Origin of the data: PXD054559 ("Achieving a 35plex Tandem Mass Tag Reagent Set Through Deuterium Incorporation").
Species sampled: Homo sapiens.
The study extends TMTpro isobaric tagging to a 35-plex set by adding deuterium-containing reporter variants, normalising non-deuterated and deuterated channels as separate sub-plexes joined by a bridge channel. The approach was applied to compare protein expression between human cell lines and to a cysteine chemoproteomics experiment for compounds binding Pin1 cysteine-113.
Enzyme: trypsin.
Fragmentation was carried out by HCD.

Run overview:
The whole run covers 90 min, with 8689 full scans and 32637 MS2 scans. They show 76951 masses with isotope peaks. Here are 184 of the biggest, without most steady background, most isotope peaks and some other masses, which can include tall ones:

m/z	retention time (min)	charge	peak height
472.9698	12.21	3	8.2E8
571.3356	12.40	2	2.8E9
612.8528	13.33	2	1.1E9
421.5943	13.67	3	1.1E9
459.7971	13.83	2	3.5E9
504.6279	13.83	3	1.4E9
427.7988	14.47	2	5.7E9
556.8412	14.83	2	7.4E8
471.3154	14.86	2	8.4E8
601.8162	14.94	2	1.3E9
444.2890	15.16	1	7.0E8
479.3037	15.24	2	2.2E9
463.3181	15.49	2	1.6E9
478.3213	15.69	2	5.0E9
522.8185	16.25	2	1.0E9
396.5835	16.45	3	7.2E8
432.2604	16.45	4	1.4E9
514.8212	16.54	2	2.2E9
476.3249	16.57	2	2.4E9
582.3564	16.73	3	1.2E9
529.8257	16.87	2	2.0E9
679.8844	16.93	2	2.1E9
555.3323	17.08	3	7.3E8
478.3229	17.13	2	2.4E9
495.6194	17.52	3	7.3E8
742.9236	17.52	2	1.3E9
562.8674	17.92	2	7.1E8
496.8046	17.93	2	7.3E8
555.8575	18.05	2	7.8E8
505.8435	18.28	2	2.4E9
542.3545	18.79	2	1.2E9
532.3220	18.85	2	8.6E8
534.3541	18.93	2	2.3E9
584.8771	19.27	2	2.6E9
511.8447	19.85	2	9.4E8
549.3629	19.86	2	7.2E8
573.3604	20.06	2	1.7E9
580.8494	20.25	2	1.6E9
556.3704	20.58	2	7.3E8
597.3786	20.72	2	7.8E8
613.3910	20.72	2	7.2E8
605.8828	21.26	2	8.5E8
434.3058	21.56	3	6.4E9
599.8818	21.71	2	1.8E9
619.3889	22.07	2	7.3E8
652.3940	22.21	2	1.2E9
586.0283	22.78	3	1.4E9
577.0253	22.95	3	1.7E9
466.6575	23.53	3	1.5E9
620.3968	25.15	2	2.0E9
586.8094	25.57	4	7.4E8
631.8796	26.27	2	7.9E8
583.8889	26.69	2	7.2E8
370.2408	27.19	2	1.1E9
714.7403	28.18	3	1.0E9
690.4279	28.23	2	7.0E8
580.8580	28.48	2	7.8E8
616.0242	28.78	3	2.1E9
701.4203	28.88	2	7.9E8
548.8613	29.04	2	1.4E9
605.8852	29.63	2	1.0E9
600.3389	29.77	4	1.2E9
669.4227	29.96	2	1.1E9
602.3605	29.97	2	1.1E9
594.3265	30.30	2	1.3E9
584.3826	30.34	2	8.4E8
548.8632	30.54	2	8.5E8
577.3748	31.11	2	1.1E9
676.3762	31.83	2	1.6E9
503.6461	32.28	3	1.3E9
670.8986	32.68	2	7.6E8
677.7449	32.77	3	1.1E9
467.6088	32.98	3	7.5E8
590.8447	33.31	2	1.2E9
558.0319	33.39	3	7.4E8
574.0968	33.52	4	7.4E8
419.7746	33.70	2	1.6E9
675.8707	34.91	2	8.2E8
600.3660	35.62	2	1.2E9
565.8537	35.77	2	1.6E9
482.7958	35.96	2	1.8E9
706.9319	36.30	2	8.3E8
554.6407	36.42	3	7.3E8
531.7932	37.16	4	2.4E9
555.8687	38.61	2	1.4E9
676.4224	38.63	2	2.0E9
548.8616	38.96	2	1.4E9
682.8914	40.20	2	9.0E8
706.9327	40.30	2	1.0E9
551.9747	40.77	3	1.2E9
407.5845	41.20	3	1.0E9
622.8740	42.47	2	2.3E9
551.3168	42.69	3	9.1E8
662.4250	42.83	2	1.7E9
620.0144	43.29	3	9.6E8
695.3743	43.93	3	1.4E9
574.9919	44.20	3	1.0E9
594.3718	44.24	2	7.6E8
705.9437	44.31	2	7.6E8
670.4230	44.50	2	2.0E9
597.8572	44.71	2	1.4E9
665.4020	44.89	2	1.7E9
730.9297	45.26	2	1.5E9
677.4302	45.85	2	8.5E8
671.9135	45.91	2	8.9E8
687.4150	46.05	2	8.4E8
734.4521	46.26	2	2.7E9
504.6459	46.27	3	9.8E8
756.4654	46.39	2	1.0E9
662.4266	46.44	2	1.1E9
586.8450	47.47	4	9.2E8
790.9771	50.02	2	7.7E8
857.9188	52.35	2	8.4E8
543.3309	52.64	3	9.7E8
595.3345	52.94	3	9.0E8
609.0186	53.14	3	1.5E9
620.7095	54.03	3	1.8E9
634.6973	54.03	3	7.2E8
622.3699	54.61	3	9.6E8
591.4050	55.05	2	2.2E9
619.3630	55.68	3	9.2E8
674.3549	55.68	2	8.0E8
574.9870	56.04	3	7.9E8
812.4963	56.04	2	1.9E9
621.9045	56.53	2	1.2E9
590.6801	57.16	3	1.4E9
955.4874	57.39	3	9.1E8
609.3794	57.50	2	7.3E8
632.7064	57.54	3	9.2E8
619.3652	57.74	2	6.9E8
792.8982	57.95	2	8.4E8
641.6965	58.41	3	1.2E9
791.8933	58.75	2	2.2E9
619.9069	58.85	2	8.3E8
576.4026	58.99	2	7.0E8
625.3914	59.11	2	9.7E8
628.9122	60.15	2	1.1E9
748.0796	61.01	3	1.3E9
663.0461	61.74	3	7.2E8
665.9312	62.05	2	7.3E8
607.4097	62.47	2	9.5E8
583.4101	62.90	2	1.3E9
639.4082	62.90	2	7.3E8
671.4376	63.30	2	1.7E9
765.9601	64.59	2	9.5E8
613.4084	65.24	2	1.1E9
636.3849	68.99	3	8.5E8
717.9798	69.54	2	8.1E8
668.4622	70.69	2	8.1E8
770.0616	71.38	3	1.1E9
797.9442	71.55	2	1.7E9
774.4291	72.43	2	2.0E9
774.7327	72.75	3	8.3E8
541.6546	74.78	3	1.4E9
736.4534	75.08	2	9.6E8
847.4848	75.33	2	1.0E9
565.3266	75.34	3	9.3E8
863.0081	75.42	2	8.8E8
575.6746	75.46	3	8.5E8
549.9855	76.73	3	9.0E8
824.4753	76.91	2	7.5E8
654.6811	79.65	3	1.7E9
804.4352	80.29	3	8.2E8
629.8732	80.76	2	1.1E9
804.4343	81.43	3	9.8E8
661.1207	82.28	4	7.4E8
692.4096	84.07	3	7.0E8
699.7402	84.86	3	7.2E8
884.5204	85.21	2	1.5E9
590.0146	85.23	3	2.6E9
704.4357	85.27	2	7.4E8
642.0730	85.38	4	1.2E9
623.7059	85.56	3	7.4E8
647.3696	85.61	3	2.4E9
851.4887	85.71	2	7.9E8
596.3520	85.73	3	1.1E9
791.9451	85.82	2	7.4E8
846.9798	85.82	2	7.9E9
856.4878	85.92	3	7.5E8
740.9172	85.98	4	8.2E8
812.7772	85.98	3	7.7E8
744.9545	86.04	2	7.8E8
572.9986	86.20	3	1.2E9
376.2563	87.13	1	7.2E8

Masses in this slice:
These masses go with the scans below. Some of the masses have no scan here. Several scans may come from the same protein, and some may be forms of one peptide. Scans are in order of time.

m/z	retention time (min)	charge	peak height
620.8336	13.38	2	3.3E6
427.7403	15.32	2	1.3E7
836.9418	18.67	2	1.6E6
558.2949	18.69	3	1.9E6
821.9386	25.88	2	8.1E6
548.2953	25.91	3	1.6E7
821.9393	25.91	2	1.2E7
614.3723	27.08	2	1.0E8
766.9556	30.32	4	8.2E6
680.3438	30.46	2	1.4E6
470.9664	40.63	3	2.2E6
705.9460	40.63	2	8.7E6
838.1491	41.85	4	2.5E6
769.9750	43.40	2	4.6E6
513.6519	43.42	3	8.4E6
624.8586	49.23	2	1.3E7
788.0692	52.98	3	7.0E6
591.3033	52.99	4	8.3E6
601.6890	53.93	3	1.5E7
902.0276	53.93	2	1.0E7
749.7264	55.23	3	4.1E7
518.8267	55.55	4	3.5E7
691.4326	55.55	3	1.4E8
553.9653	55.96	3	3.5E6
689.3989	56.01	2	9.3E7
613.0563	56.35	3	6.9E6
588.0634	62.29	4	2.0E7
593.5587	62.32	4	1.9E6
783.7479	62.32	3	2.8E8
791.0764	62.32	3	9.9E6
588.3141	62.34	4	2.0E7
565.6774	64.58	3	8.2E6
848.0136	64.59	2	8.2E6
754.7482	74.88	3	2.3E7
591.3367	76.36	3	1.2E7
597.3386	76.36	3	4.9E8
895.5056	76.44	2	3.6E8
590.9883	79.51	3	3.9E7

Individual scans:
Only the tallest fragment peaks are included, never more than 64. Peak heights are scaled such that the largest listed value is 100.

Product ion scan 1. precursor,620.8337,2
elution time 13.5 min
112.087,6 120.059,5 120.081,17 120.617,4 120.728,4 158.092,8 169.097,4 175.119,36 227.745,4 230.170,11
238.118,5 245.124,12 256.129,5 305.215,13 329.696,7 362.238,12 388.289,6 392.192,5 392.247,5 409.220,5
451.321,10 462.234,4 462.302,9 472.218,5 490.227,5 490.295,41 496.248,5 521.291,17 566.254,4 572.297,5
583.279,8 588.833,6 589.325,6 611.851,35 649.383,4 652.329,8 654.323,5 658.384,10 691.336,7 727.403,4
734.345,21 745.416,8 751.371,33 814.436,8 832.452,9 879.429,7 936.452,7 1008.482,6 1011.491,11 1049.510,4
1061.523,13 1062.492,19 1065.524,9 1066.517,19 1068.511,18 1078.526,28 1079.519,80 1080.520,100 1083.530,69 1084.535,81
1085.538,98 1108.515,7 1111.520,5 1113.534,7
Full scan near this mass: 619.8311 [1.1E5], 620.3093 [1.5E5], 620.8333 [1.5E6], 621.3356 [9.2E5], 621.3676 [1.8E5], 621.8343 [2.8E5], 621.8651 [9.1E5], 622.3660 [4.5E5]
Interpreted peaks: y1+ at 175.119, y3+ at 409.220, y4+ at 496.248, y5+ at 583.279, y6+ at 654.323, y7+ at 751.371, y8+ at 879.429, b1+ at 362.238, b2+ at 490.295, b4+ at 658.384, b5+ at 745.416, b6+ at 832.452, y1-NH3+ at 158.092, y2-NH3+ at 245.124, y3-NH3+ at 392.192, y5-NH3+ at 566.254, y7-NH3+ at 734.345, b5-H2O+ at 727.403, b6-H2O+ at 814.436, b8-NH3+ at 1049.510, a2+ at 462.302, internal PAS-H2O at 238.118, internal PAS at 256.129, internal PASSF at 490.227, imm R-NH3 at 112.087, imm F at 120.081, whole tag at 305.215
Possible identities:
#1 [TMTpro]-GQPASSFSR (confident, 99%)
Source protein: Transcription elongation factor SPT6 (SUPT6H, Q7KZ85)

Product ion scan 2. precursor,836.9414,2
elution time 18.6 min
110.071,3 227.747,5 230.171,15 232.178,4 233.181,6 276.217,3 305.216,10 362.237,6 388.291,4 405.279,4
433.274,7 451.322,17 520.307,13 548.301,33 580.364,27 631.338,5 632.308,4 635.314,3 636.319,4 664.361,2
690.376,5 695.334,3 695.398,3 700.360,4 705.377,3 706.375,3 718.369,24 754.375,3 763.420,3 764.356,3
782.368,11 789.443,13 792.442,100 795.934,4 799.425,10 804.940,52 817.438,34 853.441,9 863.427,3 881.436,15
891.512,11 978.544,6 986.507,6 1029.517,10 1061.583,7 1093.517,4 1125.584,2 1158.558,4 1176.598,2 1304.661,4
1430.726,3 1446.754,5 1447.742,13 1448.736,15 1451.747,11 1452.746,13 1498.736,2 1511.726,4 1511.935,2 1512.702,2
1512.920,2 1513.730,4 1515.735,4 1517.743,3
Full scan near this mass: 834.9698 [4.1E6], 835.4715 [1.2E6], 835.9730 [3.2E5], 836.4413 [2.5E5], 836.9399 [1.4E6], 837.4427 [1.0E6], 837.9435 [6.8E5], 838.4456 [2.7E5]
Interpreted peaks: y1+ at 451.322, y2+ at 580.364, y3+ at 695.398, y4+ at 792.442, y5+ at 891.512, y6+ at 978.544, y7+ at 1125.584, b1+ at 362.237, b2+ at 433.274, b3+ at 548.301, b4+ at 695.334, b5+ at 782.368, b6+ at 881.436, b8+ at 1093.517, y7-CH4SO+ at 1061.583, b4-CH4SO+ at 631.338, b5-CH4SO+ at 718.369, b5-H2O+ at 764.356, b6-CH4SO+ at 817.438, b6-H2O+ at 863.427, b8-CH4SO+ at 1029.517, b9-CH4SO+ at 1158.558, a2+ at 405.279, a3+ at 520.307, a5+ at 754.375, a6+ at 853.441, precursor-CH4SO++ at 804.940, whole tag at 305.216
Possible identities:
#1 [TMTpro]-GADM[Oxidation]SVPDEK[TMTpro] (confident, 99%)
Source protein: Rabankyrin-5 (ANKFY1, Q9P2R3)

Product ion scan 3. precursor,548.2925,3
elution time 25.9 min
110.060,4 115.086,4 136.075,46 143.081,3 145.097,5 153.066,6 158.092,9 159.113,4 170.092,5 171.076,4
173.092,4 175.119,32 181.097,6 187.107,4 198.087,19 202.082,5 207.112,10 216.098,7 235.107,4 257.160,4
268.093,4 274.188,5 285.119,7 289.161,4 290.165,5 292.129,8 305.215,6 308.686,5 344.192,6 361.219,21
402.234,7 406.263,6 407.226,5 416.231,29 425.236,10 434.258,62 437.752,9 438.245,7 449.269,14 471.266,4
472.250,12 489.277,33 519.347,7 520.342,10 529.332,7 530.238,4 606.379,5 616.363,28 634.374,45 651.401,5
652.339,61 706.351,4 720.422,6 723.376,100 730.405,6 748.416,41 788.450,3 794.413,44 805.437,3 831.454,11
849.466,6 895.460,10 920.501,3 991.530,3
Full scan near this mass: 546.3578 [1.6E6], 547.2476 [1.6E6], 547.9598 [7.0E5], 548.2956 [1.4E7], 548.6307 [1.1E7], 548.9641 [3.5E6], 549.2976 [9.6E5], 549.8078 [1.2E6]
Interpreted peaks: y1+ at 175.119, y2+ at 274.188, y3+ at 361.219, y4+ at 489.277, y5+ at 652.339, y6+ at 723.376, y7+ at 794.413, y8+ at 895.460, b1+ at 434.258, b3+ at 634.374, b4+ at 748.416, b5+ at 849.466, b6+ at 920.501, b7+ at 991.530, y1-NH3+ at 158.092, y2-NH3+ at 257.160, y3-NH3+ at 344.192, y4-H2O+ at 471.266, y4-NH3+ at 472.250, y6-NH3+ at 706.351, b2-H2O+ at 529.332, b3-H2O+ at 616.363, b4-H2O+ at 730.405, b5-H2O+ at 831.454, a1+ at 406.263, a2+ at 519.347, a3+ at 606.379, a4+ at 720.422, internal AA-CO at 115.086, internal AA at 143.081, internal TA-CO at 145.097, internal SV-CO at 159.113, internal TA at 173.092, internal SV at 187.107, internal NT-H2O at 198.087, internal SN at 202.082, internal AY-CO at 207.112, internal NT at 216.098, internal AY at 235.107, internal YQ at 292.129, imm Y at 136.075, whole tag at 305.215
Possible identities:
#1 [TMTpro]-ELSNTAAYQSVR (fairly confident, 90%)
Source protein: Sialate O-acetylesterase (SIAE, Q9HAT2)

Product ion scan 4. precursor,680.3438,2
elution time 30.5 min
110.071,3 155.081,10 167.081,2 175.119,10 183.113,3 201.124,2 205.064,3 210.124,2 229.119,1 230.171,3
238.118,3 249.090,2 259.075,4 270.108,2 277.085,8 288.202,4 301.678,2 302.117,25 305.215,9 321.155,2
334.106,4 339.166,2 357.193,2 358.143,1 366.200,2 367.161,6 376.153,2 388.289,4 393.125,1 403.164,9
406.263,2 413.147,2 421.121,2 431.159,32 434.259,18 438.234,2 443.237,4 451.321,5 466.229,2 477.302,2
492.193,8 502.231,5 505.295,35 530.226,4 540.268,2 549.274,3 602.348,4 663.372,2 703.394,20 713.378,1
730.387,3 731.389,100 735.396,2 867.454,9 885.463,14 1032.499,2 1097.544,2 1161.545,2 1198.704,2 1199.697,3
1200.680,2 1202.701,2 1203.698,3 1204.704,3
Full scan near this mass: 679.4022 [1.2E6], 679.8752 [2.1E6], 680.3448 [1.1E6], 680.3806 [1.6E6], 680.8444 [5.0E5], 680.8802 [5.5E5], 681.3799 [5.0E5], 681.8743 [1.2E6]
Interpreted peaks: none
Possible identities: none found

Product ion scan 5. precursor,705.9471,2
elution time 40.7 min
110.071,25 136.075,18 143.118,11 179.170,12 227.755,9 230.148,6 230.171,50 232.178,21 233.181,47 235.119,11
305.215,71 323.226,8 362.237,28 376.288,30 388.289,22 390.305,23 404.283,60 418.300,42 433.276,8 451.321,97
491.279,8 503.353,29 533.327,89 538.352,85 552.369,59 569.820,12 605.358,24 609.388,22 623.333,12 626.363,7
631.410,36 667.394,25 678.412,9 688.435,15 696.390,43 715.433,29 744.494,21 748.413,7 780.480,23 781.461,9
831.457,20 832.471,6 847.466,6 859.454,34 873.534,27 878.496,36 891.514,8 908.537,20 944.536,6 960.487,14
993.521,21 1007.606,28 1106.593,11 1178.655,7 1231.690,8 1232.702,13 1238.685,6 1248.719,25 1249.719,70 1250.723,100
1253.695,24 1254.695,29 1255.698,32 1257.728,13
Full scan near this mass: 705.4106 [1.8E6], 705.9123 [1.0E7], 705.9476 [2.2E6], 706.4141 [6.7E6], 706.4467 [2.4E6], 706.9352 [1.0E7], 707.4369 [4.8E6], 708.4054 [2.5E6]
Interpreted peaks: y1+ at 451.321, y2+ at 538.352, y3+ at 667.394, y4+ at 780.480, y5+ at 908.537, y6+ at 1007.606, b1+ at 404.283, b2+ at 503.353, b3+ at 631.410, b4+ at 744.494, b5+ at 873.534, y5-NH3+ at 891.514, a1+ at 376.288, whole tag at 305.215
Possible identities:
#1 [TMTpro]-VVQLESK[TMTpro] (confident, 99%)
Source protein: Envoplakin (EVPL, Q92817)

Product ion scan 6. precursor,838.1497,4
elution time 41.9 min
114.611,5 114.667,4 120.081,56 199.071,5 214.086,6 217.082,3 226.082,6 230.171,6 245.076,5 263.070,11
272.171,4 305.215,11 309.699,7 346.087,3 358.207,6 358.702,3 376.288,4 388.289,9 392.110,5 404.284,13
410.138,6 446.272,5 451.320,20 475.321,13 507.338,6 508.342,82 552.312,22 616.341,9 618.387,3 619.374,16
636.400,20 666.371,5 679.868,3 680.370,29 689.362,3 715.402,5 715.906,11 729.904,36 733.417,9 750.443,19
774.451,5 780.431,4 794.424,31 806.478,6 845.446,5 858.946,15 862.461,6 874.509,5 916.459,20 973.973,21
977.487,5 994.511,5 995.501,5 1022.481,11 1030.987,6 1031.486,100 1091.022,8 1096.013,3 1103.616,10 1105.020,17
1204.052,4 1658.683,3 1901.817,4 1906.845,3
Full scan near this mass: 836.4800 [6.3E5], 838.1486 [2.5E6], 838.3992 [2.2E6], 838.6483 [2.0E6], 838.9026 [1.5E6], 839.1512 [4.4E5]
Interpreted peaks: y1+ at 451.320, y2+ at 508.342, y3+ at 636.400, y4+ at 750.443, y6+ at 994.511, b1+ at 404.284, b2+ at 475.321, b5++ at 446.272, b7+ at 1103.616, b7++ at 552.312, b8++ at 616.341, b9++ at 680.370, b10++ at 729.904, b11++ at 794.424, b12++ at 858.946, b13++ at 916.459, b14++ at 973.973, b15++ at 1031.486, b16++ at 1105.020, y3-H2O+ at 618.387, y3-NH3+ at 619.374, y4-NH3+ at 733.417, y5-NH3+ at 862.461, y6-NH3+ at 977.487, b5-NH3+ at 874.509, b15-H2O++ at 1022.481, b16-H2O++ at 1096.013, a1+ at 376.288, internal ED-CO at 217.082, internal ED at 245.076, internal M[Oxidation]D at 263.070, internal DDD at 346.087, internal M[Oxidation]DE at 392.110, internal DFM[Oxidation] at 410.138, imm F at 120.081, whole tag at 305.215
Possible identities:
#1 [TMTpro]-VAPYRPDQQVEEDDDFM[Oxidation]DENQGK[TMTpro] (confident, 99%)
Source protein: Transcription elongation factor SPT6 (SUPT6H, Q7KZ85)

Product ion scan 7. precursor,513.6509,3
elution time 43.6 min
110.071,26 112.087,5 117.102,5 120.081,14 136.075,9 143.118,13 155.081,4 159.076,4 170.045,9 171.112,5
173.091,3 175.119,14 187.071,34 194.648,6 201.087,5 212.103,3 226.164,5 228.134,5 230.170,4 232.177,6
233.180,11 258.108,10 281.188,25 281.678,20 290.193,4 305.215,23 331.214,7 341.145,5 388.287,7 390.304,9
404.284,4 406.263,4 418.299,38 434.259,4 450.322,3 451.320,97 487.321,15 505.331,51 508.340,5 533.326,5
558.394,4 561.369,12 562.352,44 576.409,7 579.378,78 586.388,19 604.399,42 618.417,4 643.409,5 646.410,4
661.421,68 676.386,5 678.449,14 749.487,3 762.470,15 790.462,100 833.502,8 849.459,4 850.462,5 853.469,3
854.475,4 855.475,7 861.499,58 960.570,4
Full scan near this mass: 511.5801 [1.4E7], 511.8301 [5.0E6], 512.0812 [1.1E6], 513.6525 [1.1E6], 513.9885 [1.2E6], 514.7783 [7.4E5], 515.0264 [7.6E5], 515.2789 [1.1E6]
Interpreted peaks: y1+ at 451.320, y1++ at 226.164, y2+ at 579.378, y2++ at 290.193, y3+ at 678.449, y4+ at 749.487, b1+ at 418.299, b2+ at 505.331, b3+ at 604.399, b4+ at 661.421, b5+ at 790.462, b6+ at 861.499, b7+ at 960.570, y2-H2O+ at 561.369, y2-NH3+ at 562.352, y2-NH3++ at 281.678, y3-NH3++ at 331.214, b2-H2O+ at 487.321, b3-H2O+ at 586.388, b4-H2O+ at 643.409, a1+ at 390.304, a3+ at 576.409, a5+ at 762.470, a6+ at 833.502, internal AV-CO at 143.118, internal GE-CO at 159.076, internal AV at 171.112, internal EA-CO at 173.091, internal GE at 187.071, internal EA at 201.087, internal VQ at 228.134, internal GEA at 258.108, whole tag at 305.215
Possible identities:
#1 [TMTpro]-LSVGEAVQK[TMTpro] (confident, 99%)
Source protein: Envoplakin (EVPL, Q92817)

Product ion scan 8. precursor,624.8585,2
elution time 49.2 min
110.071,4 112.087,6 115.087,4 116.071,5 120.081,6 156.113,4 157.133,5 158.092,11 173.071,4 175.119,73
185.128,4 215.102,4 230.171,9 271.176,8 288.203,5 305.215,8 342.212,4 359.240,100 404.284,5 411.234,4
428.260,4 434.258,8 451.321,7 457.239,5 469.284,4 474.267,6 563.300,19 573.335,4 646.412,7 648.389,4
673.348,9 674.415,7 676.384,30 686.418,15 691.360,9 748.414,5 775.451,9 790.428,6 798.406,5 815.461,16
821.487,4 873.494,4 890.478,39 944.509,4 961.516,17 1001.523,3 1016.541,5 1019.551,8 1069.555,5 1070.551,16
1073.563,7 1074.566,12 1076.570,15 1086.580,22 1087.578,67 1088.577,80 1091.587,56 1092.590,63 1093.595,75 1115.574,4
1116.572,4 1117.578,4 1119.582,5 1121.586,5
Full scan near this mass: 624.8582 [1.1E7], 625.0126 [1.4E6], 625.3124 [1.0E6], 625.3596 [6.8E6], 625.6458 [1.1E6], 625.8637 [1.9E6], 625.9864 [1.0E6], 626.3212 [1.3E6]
Interpreted peaks: y1+ at 175.119, y2+ at 288.203, y3+ at 359.240, y4+ at 474.267, y5+ at 573.335, y6+ at 686.418, y7+ at 815.461, b1+ at 434.258, b2+ at 563.300, b3+ at 676.384, b4+ at 775.451, b5+ at 890.478, b6+ at 961.516, y1-NH3+ at 158.092, y2-NH3+ at 271.176, y3-NH3+ at 342.212, y4-NH3+ at 457.239, a3+ at 648.389, imm R-NH3 at 112.087, whole tag at 305.215
Possible identities:
#1 [TMTpro]-EELVDALR (confident, 99%)
Source protein: Mitochondrial mRNA pseudouridine synthase RPUSD3 (RPUSD3, Q6P087)

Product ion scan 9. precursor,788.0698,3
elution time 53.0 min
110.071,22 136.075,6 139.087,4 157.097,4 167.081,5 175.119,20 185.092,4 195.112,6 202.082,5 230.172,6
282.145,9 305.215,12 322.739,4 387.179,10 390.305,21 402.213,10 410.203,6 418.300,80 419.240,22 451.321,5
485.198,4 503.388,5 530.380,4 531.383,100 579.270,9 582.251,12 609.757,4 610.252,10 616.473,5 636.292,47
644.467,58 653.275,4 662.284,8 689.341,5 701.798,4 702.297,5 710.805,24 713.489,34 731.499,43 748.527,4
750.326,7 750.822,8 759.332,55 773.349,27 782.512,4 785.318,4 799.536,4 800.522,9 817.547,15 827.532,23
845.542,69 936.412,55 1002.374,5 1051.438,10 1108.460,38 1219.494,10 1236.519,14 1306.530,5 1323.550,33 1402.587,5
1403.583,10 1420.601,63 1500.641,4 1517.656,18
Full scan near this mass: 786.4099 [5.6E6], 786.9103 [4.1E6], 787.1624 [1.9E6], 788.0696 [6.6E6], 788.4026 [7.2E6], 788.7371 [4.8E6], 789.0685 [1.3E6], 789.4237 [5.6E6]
Interpreted peaks: y1+ at 175.119, y3+ at 419.240, y4+ at 579.270, y5+ at 636.292, y6+ at 773.349, y6++ at 387.179, y7+ at 936.412, y8+ at 1051.438, y9+ at 1108.460, y10+ at 1236.519, y11+ at 1323.550, y11++ at 662.284, y12+ at 1420.601, y12++ at 710.805, y13+ at 1517.656, y13++ at 759.332, b1+ at 418.300, b2+ at 531.383, b3+ at 644.467, b4+ at 731.499, b5+ at 845.542, y3-NH3+ at 402.213, y10-NH3+ at 1219.494, y10-H2O++ at 609.757, y10-NH3++ at 610.252, y11-NH3+ at 1306.530, y11-H2O++ at 653.275, y12-H2O+ at 1402.587, y12-NH3+ at 1403.583, y12-H2O++ at 701.798, y12-NH3++ at 702.297, y13-NH3+ at 1500.641, y13-H2O++ at 750.326, y13-NH3++ at 750.822, b4-H2O+ at 713.489, b5-H2O+ at 827.532, a1+ at 390.305, a2+ at 503.388, a3+ at 616.473, a5+ at 817.547, internal PS-CO at 157.097, internal PS-H2O at 167.081, internal PS at 185.092, internal PP at 195.112, internal SN at 202.082, internal PPS at 282.145, internal PPSQ at 410.203, internal PSQGD at 485.198, internal PPSQGD at 582.251, imm H at 110.071, imm Y at 136.075, whole tag at 305.215
Possible identities:
#1 [TMTpro]-IILSNPPSQGDYHGC[Carbamidomethyl]PFR (confident, 99%)
Source protein: DNA primase large subunit (PRIM2, P49643)

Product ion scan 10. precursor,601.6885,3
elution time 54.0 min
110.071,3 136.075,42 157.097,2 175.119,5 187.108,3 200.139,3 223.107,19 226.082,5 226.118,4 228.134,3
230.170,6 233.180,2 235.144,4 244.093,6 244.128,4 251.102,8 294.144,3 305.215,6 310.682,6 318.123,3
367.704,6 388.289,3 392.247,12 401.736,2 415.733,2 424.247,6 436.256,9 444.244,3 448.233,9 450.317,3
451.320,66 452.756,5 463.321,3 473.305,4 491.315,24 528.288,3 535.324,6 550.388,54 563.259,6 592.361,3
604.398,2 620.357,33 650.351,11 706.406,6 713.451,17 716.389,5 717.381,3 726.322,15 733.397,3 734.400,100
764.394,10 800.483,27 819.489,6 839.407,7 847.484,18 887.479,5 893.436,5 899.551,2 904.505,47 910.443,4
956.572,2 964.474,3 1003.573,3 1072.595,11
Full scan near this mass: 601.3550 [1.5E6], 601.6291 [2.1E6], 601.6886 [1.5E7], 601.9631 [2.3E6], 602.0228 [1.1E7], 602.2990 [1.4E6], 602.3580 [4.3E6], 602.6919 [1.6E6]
Interpreted peaks: y1+ at 451.320, y2+ at 550.388, y3+ at 713.451, y4+ at 800.483, y5+ at 899.551, y6+ at 956.572, y10++ at 706.406, b1+ at 392.247, b2+ at 491.315, b3+ at 620.357, b4+ at 734.400, b5+ at 847.484, b6+ at 904.505, b7+ at 1003.573, b2-H2O+ at 473.305, b4-H2O+ at 716.389, b6-NH3+ at 887.479, b8-H2O+ at 1072.595, a2+ at 463.321, a5+ at 819.489, internal GV at 157.097, internal VS at 187.108, internal NL-CO at 200.139, internal SY-CO at 223.107, internal EN-H2O at 226.082, internal GVS-H2O at 226.118, internal NL at 228.134, internal EN at 244.093, internal GVS at 244.128, internal SY at 251.102, imm Y at 136.075, whole tag at 305.215
Possible identities:
#1 [TMTpro]-SVENLGVSYVK[TMTpro] (confident, 99%)
Source protein: DNA primase large subunit (PRIM2, P49643)

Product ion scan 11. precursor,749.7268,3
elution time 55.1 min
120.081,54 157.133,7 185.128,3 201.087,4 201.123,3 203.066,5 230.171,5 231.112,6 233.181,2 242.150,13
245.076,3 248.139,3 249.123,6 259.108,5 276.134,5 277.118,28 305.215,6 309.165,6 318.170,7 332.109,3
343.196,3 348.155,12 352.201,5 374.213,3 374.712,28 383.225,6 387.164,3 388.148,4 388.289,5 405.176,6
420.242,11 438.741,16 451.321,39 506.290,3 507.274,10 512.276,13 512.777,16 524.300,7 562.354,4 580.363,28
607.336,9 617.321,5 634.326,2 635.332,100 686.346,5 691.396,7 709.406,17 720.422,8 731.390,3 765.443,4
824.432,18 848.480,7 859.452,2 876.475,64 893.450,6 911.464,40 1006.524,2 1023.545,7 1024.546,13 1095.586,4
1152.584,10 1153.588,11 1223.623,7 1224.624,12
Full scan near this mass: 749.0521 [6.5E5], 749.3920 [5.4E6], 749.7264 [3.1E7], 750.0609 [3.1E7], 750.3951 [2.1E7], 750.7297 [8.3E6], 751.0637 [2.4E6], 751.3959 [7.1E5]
Interpreted peaks: y1+ at 451.321, y2+ at 580.363, y3+ at 709.406, y4+ at 824.432, y5+ at 911.464, y6+ at 1024.546, y6++ at 512.777, y7+ at 1095.586, y8+ at 1224.624, y9++ at 686.346, b1+ at 420.242, b2+ at 507.274, b3+ at 635.332, b5+ at 876.475, b6+ at 1023.545, b7+ at 1152.584, b8+ at 1223.623, y2-H2O+ at 562.354, y3-H2O+ at 691.396, y5-H2O+ at 893.450, b3-H2O+ at 617.321, b4-NH3+ at 731.390, b5-NH3+ at 859.452, b6-NH3+ at 1006.524, a3+ at 607.336, a5+ at 848.480, internal AI-CO at 157.133, internal AI at 185.128, internal EA at 201.087, internal IS at 201.123, internal SD at 203.066, internal QL at 242.150, internal DE at 245.076, internal QF-CO at 248.139, internal FE-CO at 249.123, internal FE-H2O at 259.108, internal QF at 276.134, internal FE at 277.118, internal SDE at 332.109, internal FEA at 348.155, internal QFE-H2O at 387.164, internal QFE at 405.176, imm F at 120.081, whole tag at 305.215, b7+ iso1 at 1153.588
Possible identities:
#1 [TMTpro]-DSQLQFEAISDEEK[TMTpro] (confident, 99%)
Source protein: DNA primase large subunit (PRIM2, P49643)

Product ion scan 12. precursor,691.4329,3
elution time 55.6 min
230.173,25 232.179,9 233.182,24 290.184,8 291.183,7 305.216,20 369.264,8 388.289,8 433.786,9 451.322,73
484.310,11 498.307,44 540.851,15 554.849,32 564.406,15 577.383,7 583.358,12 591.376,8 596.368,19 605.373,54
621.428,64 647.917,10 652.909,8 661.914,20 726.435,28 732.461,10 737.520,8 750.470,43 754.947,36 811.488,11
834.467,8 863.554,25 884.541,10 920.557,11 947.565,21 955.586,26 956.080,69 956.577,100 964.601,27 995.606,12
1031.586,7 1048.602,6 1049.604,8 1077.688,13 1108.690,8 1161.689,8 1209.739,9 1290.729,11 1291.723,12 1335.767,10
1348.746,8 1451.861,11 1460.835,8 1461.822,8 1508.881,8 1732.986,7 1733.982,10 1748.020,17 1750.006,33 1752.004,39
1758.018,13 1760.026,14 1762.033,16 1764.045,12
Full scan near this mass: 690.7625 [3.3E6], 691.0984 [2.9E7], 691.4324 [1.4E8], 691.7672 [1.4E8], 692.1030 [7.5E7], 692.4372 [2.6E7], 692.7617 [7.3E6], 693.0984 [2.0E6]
Interpreted peaks: y1+ at 451.322, y2+ at 564.406, y3+ at 621.428, y4+ at 750.470, y5+ at 863.554, y6+ at 964.601, y7+ at 1077.688, y9+ at 1335.767, b1+ at 737.520, b1++ at 369.264, b2++ at 433.786, b3+ at 995.606, b3++ at 498.307, b4+ at 1108.690, b4++ at 554.849, b5+ at 1209.739, b5++ at 605.373, b6++ at 661.914, b7+ at 1451.861, b7++ at 726.435, b8+ at 1508.881, b8++ at 754.947, b9++ at 811.488, y4-H2O+ at 732.461, b5-H2O++ at 596.368, b6-H2O++ at 652.909, whole tag at 305.216
Possible identities:
#1 [TMTpro]-K[TMTpro]EELTLEGIK[TMTpro] (confident, 99%)
Source protein: Eukaryotic initiation factor 4A-II (EIF4A2, Q14240)

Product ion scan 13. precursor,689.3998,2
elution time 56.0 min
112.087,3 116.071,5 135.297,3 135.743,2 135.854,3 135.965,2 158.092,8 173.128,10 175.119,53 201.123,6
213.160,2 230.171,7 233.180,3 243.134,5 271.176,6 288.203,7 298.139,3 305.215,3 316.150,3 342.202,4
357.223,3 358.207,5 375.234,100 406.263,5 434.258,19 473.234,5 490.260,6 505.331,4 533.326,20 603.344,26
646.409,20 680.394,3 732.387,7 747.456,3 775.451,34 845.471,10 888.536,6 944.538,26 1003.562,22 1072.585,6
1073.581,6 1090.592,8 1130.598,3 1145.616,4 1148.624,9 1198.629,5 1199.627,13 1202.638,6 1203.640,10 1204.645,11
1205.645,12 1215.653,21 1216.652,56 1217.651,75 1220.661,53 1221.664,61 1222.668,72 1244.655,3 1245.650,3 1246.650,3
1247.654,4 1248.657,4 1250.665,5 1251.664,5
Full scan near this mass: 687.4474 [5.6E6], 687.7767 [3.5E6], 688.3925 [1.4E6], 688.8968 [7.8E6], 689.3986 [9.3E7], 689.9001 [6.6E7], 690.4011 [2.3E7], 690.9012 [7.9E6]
Interpreted peaks: y1+ at 175.119, y2+ at 288.203, y3+ at 375.234, y4+ at 490.260, y5+ at 603.344, y6+ at 732.387, y7+ at 845.471, y8+ at 944.538, b1+ at 434.258, b2+ at 533.326, b3+ at 646.409, b4+ at 775.451, b5+ at 888.536, b6+ at 1003.562, b7+ at 1090.592, y1-NH3+ at 158.092, y2-NH3+ at 271.176, y3-H2O+ at 357.223, y3-NH3+ at 358.207, y4-NH3+ at 473.234, b7-H2O+ at 1072.585, a1+ at 406.263, a2+ at 505.331, a4+ at 747.456, precursor-H2O++ at 680.394, internal SI-CO at 173.128, internal SI at 201.123, internal VL at 213.160, internal LE at 243.134, internal LDS-H2O at 298.139, internal LDS at 316.150, internal VLE at 342.202, imm R-NH3 at 112.087, whole tag at 305.215, b7-H2O+ iso1 at 1073.581
Possible identities:
#1 [TMTpro]-EVLELDSIR (confident, 99%)
Source protein: ADP-ribosylation factor-like protein 2 (ARL2, P36404)

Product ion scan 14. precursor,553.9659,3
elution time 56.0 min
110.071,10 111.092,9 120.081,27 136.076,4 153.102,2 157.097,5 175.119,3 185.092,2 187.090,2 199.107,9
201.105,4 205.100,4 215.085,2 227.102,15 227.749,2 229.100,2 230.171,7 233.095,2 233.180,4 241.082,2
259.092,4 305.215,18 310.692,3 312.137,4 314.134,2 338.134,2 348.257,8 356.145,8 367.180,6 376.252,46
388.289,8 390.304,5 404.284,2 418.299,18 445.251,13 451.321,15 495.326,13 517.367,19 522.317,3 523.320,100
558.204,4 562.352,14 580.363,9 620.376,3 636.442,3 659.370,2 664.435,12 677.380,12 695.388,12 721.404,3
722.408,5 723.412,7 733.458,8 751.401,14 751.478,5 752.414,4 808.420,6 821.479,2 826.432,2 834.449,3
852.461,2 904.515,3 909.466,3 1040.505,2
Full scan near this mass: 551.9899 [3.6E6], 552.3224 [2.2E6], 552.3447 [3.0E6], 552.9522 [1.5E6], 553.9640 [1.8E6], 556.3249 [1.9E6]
Interpreted peaks: none
Possible identities: unassigned

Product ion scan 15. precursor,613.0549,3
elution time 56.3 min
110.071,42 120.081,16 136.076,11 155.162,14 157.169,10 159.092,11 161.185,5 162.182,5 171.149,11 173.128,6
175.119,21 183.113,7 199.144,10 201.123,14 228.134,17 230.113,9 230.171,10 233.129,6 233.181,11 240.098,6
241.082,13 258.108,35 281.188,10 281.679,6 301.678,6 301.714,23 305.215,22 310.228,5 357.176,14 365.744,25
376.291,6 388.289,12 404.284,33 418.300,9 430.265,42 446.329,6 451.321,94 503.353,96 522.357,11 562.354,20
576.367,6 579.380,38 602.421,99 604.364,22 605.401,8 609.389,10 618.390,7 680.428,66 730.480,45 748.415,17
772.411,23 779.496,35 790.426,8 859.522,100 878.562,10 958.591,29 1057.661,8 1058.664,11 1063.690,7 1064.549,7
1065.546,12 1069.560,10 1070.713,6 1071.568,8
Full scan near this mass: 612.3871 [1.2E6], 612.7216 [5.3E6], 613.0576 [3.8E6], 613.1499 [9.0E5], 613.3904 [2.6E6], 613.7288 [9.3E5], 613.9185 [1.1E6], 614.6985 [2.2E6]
Interpreted peaks: y1+ at 451.321, y2+ at 579.380, y3+ at 680.428, y4+ at 779.496, y5+ at 878.562, b1+ at 404.284, b2+ at 503.353, b3+ at 602.421, b4+ at 730.480, b5+ at 859.522, b6+ at 958.591, b7+ at 1057.661, y2-NH3+ at 562.354, y2-NH3++ at 281.679, a1+ at 376.291, internal VV-CO at 171.149, internal VT-CO at 173.128, internal VT-H2O at 183.113, internal VV at 199.144, internal VT at 201.123, internal VQ at 228.134, internal TQ at 230.113, internal QE-H2O at 240.098, internal QE at 258.108, internal VQE at 357.176, whole tag at 305.215, b7+ iso1 at 1058.664
Possible identities:
#1 [TMTpro]-VVVQEVVVTQK[TMTpro] with an M+1 precursor (confident, 99%)
Source protein: Envoplakin (EVPL, Q92817)

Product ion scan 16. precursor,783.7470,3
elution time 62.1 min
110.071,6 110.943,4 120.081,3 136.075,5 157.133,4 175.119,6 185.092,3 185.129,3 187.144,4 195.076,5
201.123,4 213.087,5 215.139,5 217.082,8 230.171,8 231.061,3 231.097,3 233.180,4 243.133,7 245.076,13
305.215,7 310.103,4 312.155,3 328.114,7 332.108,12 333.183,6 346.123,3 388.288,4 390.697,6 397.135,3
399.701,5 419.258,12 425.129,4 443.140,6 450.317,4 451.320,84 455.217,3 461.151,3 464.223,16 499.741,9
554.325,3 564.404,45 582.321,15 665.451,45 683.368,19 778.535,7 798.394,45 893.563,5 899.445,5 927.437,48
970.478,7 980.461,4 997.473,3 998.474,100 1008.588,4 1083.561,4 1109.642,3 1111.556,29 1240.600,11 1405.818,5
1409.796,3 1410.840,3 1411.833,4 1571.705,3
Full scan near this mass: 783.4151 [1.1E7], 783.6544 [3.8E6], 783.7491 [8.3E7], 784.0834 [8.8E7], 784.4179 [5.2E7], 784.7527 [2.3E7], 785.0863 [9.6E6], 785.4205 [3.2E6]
Interpreted peaks: y1+ at 451.320, y2+ at 564.404, y3+ at 665.451, y4+ at 778.535, y5+ at 893.563, y6+ at 1008.588, y7+ at 1109.642, b1+ at 419.258, b2+ at 582.321, b3+ at 683.368, b4+ at 798.394, b5+ at 927.437, b6+ at 998.474, b7+ at 1111.556, b8+ at 1240.600, b11+ at 1571.705, b6-H2O+ at 980.461, a2+ at 554.325, a5+ at 899.445, a6+ at 970.478, a7+ at 1083.561, internal AI-CO at 157.133, internal AI at 185.129, internal LT-CO at 187.144, internal ET-H2O at 213.087, internal LT at 215.139, internal TD at 217.082, internal DD at 231.061, internal ET at 231.097, internal IE at 243.133, internal DE at 245.076, internal TDE-H2O at 328.114, internal TDD at 332.108, internal TDE at 346.123, internal ETDD at 461.151, imm Y at 136.075, whole tag at 305.215
Possible identities:
#1 [TMTpro]-NYTDEAIETDDLTIK[TMTpro] (confident, 99%)
Source protein: Proteasome subunit alpha type-7 (PSMA7, O14818)

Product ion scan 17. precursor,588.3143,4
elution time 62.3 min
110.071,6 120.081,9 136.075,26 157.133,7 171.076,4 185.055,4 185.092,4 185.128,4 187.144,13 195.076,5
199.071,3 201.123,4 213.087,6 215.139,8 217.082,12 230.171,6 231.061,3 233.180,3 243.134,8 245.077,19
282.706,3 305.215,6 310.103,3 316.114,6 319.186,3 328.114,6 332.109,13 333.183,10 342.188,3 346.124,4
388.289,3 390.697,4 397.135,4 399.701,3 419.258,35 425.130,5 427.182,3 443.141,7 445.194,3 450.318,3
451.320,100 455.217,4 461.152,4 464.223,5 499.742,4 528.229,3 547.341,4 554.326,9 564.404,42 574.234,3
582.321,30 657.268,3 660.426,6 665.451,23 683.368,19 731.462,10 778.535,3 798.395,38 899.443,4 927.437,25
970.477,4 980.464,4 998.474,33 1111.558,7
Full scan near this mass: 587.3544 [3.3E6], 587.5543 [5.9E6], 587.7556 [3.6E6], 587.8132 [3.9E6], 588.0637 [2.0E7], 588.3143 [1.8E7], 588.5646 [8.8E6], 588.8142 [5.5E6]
Interpreted peaks: y1+ at 451.320, y2+ at 564.404, y2++ at 282.706, y3+ at 665.451, y4+ at 778.535, b1+ at 419.258, b2+ at 582.321, b3+ at 683.368, b4+ at 798.395, b5+ at 927.437, b6+ at 998.474, b7+ at 1111.558, b6-H2O+ at 980.464, a2+ at 554.326, a5+ at 899.443, a6+ at 970.477, internal AI-CO at 157.133, internal AI at 185.128, internal LT-CO at 187.144, internal TD-H2O at 199.071, internal LT at 215.139, internal TD at 217.082, internal DD at 231.061, internal IE at 243.134, internal DE at 245.077, internal DEA at 316.114, internal TDE-H2O at 328.114, internal TDD at 332.109, internal TDE at 346.124, internal TDDL at 445.194, internal ETDD at 461.152, imm Y at 136.075, whole tag at 305.215
Possible identities:
#1 [TMTpro]-NYTDEAIETDDLTIK[TMTpro] with an M+1 precursor (confident, 99%)
Source protein: Proteasome subunit alpha type-7 (PSMA7, O14818)

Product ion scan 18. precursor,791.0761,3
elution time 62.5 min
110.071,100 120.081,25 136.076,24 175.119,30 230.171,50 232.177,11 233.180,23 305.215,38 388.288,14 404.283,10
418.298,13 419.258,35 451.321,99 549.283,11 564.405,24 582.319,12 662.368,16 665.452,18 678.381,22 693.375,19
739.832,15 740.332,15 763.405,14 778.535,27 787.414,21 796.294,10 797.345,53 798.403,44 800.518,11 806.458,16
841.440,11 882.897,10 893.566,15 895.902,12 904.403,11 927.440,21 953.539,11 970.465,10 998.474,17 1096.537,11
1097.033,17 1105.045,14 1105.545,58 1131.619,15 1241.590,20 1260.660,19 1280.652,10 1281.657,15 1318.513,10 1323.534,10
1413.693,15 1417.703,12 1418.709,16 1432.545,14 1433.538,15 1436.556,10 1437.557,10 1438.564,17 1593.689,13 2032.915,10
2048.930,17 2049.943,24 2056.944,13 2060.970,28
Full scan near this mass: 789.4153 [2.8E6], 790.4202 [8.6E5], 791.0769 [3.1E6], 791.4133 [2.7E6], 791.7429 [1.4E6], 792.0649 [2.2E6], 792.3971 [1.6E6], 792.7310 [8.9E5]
Against scan 16, the neutral mass is about 21.99 Da heavier. Recurring here: that scan's b2+, b4+, b5+, b6+, y1+, y2+, y3+ and y4+. Moved by the same mass: that scan's b11+ to 1593.689, y7+ to 1131.619.
Interpreted peaks: y1+ at 451.321, y2+ at 564.405, y3+ at 665.452, y4+ at 778.535, y7+ at 1131.619, y8+ at 1260.660, y11++ at 787.414, b1+ at 419.258, b2+ at 582.319, b4+ at 798.403, b5+ at 927.440, b6+ at 998.474, b11+ at 1593.689, imm Y at 136.076, whole tag at 305.215
Possible identities:
#1 [TMTpro]-NYTDEAIETDDLTIK[TMTpro] + a sodium ion in place of a proton (+21.982 Da) (site open) (fairly confident, 90%)
Source protein: Proteasome subunit alpha type-7 (PSMA7, O14818)

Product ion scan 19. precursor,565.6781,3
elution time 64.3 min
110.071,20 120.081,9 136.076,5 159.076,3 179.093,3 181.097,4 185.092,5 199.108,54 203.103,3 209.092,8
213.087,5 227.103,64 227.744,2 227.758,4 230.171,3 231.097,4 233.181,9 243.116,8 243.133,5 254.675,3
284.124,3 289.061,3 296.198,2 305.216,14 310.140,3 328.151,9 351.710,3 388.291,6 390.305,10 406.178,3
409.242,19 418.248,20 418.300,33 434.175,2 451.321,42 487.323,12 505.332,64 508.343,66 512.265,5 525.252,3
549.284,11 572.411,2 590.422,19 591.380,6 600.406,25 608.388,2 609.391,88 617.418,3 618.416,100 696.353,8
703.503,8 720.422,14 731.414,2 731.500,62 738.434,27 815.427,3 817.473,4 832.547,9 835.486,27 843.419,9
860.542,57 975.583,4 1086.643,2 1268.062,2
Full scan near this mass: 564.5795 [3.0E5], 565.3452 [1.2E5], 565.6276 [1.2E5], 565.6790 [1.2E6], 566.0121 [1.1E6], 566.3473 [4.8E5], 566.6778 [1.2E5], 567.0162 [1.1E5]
Interpreted peaks: y1+ at 451.321, y2+ at 508.343, y2++ at 254.675, y3+ at 609.391, y4+ at 738.434, y5+ at 835.486, y5++ at 418.248, b1+ at 418.300, b2+ at 505.332, b3+ at 618.416, b4+ at 731.500, b5+ at 860.542, b7+ at 1086.643, y3-H2O+ at 591.380, y4-H2O+ at 720.422, y5-H2O+ at 817.473, y5-H2O++ at 409.242, b2-H2O+ at 487.323, b3-H2O+ at 600.406, a1+ at 390.305, a3+ at 590.422, a4+ at 703.503, a5+ at 832.547, internal TG at 159.076, internal EP-CO at 199.108, internal ET-CO at 203.103, internal EP-H2O at 209.092, internal ET-H2O at 213.087, internal EP at 227.103, internal ET at 231.097, internal LE at 243.133, internal PET-H2O at 310.140, internal PET at 328.151, whole tag at 305.216
Possible identities:
#1 [TMTpro]-ISILEPETGK[TMTpro] (confident, 99%)
Source protein: Envoplakin (EVPL, Q92817)

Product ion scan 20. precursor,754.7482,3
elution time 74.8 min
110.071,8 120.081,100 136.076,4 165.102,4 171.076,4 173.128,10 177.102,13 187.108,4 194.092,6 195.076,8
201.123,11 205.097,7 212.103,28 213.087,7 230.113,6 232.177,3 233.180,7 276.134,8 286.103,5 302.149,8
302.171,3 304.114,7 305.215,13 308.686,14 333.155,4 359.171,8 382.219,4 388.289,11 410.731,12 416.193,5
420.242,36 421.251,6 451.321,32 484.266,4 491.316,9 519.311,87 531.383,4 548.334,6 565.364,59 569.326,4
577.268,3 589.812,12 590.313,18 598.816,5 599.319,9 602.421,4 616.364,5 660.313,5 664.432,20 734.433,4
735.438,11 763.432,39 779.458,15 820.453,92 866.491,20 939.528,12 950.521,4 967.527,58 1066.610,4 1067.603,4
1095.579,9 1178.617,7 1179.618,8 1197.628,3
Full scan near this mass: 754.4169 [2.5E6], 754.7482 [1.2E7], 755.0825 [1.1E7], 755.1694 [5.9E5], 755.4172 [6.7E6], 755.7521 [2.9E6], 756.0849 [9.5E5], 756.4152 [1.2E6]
Interpreted peaks: y1+ at 451.321, y2+ at 565.364, y3+ at 664.432, y4+ at 779.458, y5+ at 866.491, y7+ at 1066.610, b1+ at 420.242, b2+ at 519.311, b3+ at 616.364, b4+ at 763.432, b5+ at 820.453, b6+ at 967.527, b7+ at 1095.579, y2-NH3+ at 548.334, y6-NH3+ at 950.521, b8-H2O+ at 1178.617, a2+ at 491.316, a4+ at 735.438, a6+ at 939.528, internal TV-CO at 173.128, internal FG-CO at 177.102, internal TV at 201.123, internal FG at 205.097, internal QT-H2O at 212.103, internal QT at 230.113, internal FQ at 276.134, internal TSD-H2O at 286.103, internal PFG at 302.149, internal TVT at 302.171, internal TSD at 304.114, internal GFQ at 333.155, imm F at 120.081, whole tag at 305.215, b8-H2O+ iso1 at 1179.618
Possible identities:
#1 [TMTpro]-DVPFGFQTVTSDVNK[TMTpro] (confident, 99%)
Source protein: Serpin B5 (SERPINB5, P36952)

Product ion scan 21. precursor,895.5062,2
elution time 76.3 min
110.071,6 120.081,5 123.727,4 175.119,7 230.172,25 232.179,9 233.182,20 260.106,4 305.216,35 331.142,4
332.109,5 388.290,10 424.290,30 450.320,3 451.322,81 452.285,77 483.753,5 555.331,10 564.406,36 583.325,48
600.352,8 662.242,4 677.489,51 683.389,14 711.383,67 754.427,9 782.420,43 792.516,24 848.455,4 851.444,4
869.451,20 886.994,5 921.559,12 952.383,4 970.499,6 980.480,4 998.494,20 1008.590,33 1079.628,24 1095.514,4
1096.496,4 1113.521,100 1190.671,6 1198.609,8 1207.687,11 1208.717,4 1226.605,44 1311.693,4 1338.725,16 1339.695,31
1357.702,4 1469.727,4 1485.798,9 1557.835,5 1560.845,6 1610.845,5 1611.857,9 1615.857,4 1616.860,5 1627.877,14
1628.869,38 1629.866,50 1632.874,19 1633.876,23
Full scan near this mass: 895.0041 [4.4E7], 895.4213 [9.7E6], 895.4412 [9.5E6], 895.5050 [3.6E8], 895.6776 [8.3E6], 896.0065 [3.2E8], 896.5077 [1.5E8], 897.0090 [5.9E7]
Interpreted peaks: y1+ at 451.322, y2+ at 564.406, y3+ at 677.489, y4+ at 792.516, y5+ at 921.559, y6+ at 1008.590, y7+ at 1079.628, y8+ at 1207.687, y9+ at 1338.725, b1+ at 452.285, b2+ at 583.325, b3+ at 711.383, b4+ at 782.420, b5+ at 869.451, b6+ at 998.494, b7+ at 1113.521, b8+ at 1226.605, b9+ at 1339.695, y8-NH3+ at 1190.671, b5-H2O+ at 851.444, b6-H2O+ at 980.480, b7-H2O+ at 1095.514, b7-NH3+ at 1096.496, a1+ at 424.290, a2+ at 555.331, a3+ at 683.389, a4+ at 754.427, a6+ at 970.499, a8+ at 1198.609, a9+ at 1311.693, precursor-NH3++ at 886.994, internal MQ at 260.106, internal MQA at 331.142, internal SED at 332.109, imm F at 120.081, whole tag at 305.216
Possible identities:
#1 [TMTpro]-FMQASEDLLK[TMTpro] (confident, 99%)
Source protein: Nucleoside diphosphate kinase A (NME1, P15531) (or a close relative)

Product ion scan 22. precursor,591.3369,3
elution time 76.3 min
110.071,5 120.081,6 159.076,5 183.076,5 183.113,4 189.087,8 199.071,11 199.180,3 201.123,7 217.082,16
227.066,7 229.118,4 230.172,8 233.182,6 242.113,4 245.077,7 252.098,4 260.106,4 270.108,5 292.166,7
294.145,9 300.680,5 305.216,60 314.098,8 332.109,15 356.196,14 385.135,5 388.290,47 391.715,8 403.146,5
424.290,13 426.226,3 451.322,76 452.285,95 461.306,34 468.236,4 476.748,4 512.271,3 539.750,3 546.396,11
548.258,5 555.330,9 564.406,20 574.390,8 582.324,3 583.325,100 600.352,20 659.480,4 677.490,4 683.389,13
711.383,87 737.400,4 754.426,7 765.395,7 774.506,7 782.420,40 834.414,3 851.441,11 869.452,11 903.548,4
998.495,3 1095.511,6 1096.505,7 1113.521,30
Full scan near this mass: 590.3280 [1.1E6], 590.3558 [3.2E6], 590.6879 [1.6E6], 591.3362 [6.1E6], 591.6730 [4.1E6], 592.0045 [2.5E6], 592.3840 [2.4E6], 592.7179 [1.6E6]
Interpreted peaks: none
Possible identities: unassigned

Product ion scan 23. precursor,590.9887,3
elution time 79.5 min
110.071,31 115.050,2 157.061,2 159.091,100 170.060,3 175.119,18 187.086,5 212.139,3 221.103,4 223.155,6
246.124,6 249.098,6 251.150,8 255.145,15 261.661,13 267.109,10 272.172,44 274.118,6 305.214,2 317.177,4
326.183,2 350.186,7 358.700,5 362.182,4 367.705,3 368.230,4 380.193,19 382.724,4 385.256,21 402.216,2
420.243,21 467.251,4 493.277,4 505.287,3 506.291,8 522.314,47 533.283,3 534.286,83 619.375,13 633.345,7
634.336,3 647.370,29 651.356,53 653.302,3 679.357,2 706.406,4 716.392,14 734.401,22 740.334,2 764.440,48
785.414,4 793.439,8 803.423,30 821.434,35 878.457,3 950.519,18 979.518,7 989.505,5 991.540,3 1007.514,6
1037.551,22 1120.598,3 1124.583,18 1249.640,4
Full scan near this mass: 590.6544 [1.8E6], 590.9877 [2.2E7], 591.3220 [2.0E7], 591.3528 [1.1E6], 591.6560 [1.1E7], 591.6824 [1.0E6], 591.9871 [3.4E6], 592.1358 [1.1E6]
Interpreted peaks: y1+ at 175.119, y2+ at 272.172, y3+ at 385.256, y4+ at 522.314, y4++ at 261.661, y5+ at 651.356, y5++ at 326.183, y6+ at 764.440, y6++ at 382.724, y7+ at 950.519, y8+ at 1037.551, y9+ at 1124.583, b1+ at 420.243, b2+ at 534.286, b3+ at 647.370, b4+ at 734.401, b5+ at 821.434, b6+ at 1007.514, b7+ at 1120.598, b8+ at 1249.640, y2-NH3+ at 255.145, y3-NH3+ at 368.230, y4-NH3+ at 505.287, y5-H2O+ at 633.345, y5-NH3+ at 634.336, y5-H2O++ at 317.177, y7-NH3++ at 467.251, b4-H2O+ at 716.392, b5-H2O+ at 803.423, b6-H2O+ at 989.505, a2+ at 506.291, a3+ at 619.375, a4+ at 706.406, a5+ at 793.439, a6+ at 979.518, internal HL-CO at 223.155, internal SW-CO at 246.124, internal EH-H2O at 249.098, internal HL at 251.150, internal EH at 267.109, internal SW at 274.118, internal LEH-H2O at 362.182, internal LEH at 380.193, internal LEHL at 493.277, imm H at 110.071, imm W at 159.091, whole tag at 305.214
Possible identities:
#1 [TMTpro]-DNLSSWLEHLPR (confident, 99%)
Source protein: Envoplakin (EVPL, Q92817)

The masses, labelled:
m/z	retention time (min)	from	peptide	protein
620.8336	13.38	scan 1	[TMTpro]-GQPASSFSR	SUPT6H
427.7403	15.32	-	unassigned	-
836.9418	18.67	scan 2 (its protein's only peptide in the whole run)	[TMTpro]-GADM[Oxidation]SVPDEK[TMTpro]	ANKFY1 (rests on one peptide)
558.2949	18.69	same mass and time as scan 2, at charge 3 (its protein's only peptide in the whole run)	[TMTpro]-GADM[Oxidation]SVPDEK[TMTpro]	ANKFY1 (rests on one peptide)
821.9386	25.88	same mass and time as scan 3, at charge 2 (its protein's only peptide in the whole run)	[TMTpro]-ELSNTAAYQSVR	SIAE (rests on one peptide)
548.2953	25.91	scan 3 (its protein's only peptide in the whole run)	[TMTpro]-ELSNTAAYQSVR	SIAE (rests on one peptide)
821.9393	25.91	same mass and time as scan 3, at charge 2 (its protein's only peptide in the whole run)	[TMTpro]-ELSNTAAYQSVR	SIAE (rests on one peptide)
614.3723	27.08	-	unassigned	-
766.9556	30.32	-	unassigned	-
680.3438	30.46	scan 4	unassigned	-
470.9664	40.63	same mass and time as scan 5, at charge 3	[TMTpro]-VVQLESK[TMTpro]	EVPL
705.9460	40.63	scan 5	[TMTpro]-VVQLESK[TMTpro]	EVPL
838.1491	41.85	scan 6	[TMTpro]-VAPYRPDQQVEEDDDFM[Oxidation]DENQGK[TMTpro]	SUPT6H
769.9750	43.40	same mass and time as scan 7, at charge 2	[TMTpro]-LSVGEAVQK[TMTpro]	EVPL
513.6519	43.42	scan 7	[TMTpro]-LSVGEAVQK[TMTpro]	EVPL
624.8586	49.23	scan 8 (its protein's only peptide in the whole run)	[TMTpro]-EELVDALR	RPUSD3 (rests on one peptide)
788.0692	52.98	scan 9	[TMTpro]-IILSNPPSQGDYHGC[Carbamidomethyl]PFR	PRIM2
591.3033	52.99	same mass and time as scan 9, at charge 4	[TMTpro]-IILSNPPSQGDYHGC[Carbamidomethyl]PFR	PRIM2
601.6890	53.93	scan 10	[TMTpro]-SVENLGVSYVK[TMTpro]	PRIM2
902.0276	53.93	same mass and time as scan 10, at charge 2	[TMTpro]-SVENLGVSYVK[TMTpro]	PRIM2
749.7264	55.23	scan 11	[TMTpro]-DSQLQFEAISDEEK[TMTpro]	PRIM2
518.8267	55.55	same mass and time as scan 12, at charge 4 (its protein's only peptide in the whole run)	[TMTpro]-K[TMTpro]EELTLEGIK[TMTpro]	EIF4A2 (rests on one peptide)
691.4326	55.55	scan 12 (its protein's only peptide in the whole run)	[TMTpro]-K[TMTpro]EELTLEGIK[TMTpro]	EIF4A2 (rests on one peptide)
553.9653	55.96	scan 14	unassigned	-
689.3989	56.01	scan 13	[TMTpro]-EVLELDSIR	ARL2
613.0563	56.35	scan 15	[TMTpro]-VVVQEVVVTQK[TMTpro] with an M+1 precursor	EVPL
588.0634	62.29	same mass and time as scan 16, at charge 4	[TMTpro]-NYTDEAIETDDLTIK[TMTpro]	PSMA7
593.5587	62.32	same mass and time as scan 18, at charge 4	[TMTpro]-NYTDEAIETDDLTIK[TMTpro] with a sodium ion in place of a proton (+21.982 Da); the site is not settled	PSMA7
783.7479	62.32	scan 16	[TMTpro]-NYTDEAIETDDLTIK[TMTpro]	PSMA7
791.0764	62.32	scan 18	[TMTpro]-NYTDEAIETDDLTIK[TMTpro] plus a sodium ion in place of a proton (+21.982 Da), site not determined	PSMA7
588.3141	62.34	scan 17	[TMTpro]-NYTDEAIETDDLTIK[TMTpro] with an M+1 precursor	PSMA7
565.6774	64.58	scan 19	[TMTpro]-ISILEPETGK[TMTpro]	EVPL
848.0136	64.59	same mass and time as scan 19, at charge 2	[TMTpro]-ISILEPETGK[TMTpro]	EVPL
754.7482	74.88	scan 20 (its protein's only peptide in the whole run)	[TMTpro]-DVPFGFQTVTSDVNK[TMTpro]	SERPINB5 (rests on one peptide)
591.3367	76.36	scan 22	unassigned	-
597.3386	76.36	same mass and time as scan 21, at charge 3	[TMTpro]-FMQASEDLLK[TMTpro]	NME1 (or a close relative)
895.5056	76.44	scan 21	[TMTpro]-FMQASEDLLK[TMTpro]	NME1 (or a close relative)
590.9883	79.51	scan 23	[TMTpro]-DNLSSWLEHLPR	EVPL

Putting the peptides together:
- Scans 1 and 6: 2 peptides of Transcription elongation factor SPT6 (SUPT6H, Q7KZ85). These scans cover residues 342-350 and 755-777 of its 1726 residues.
- Scans 5, 7, 15, 19 and 23: 5 peptides of Envoplakin (EVPL, Q92817). These scans cover residues 760-771, 1000-1006, 1370-1380, 1686-1695 and 1915-1923 of its 2033 residues.
- Scans 9, 10 and 11: 3 peptides of DNA primase large subunit (PRIM2, P49643). These scans cover residues 55-65, 146-159 and 370-387 of its 509 residues.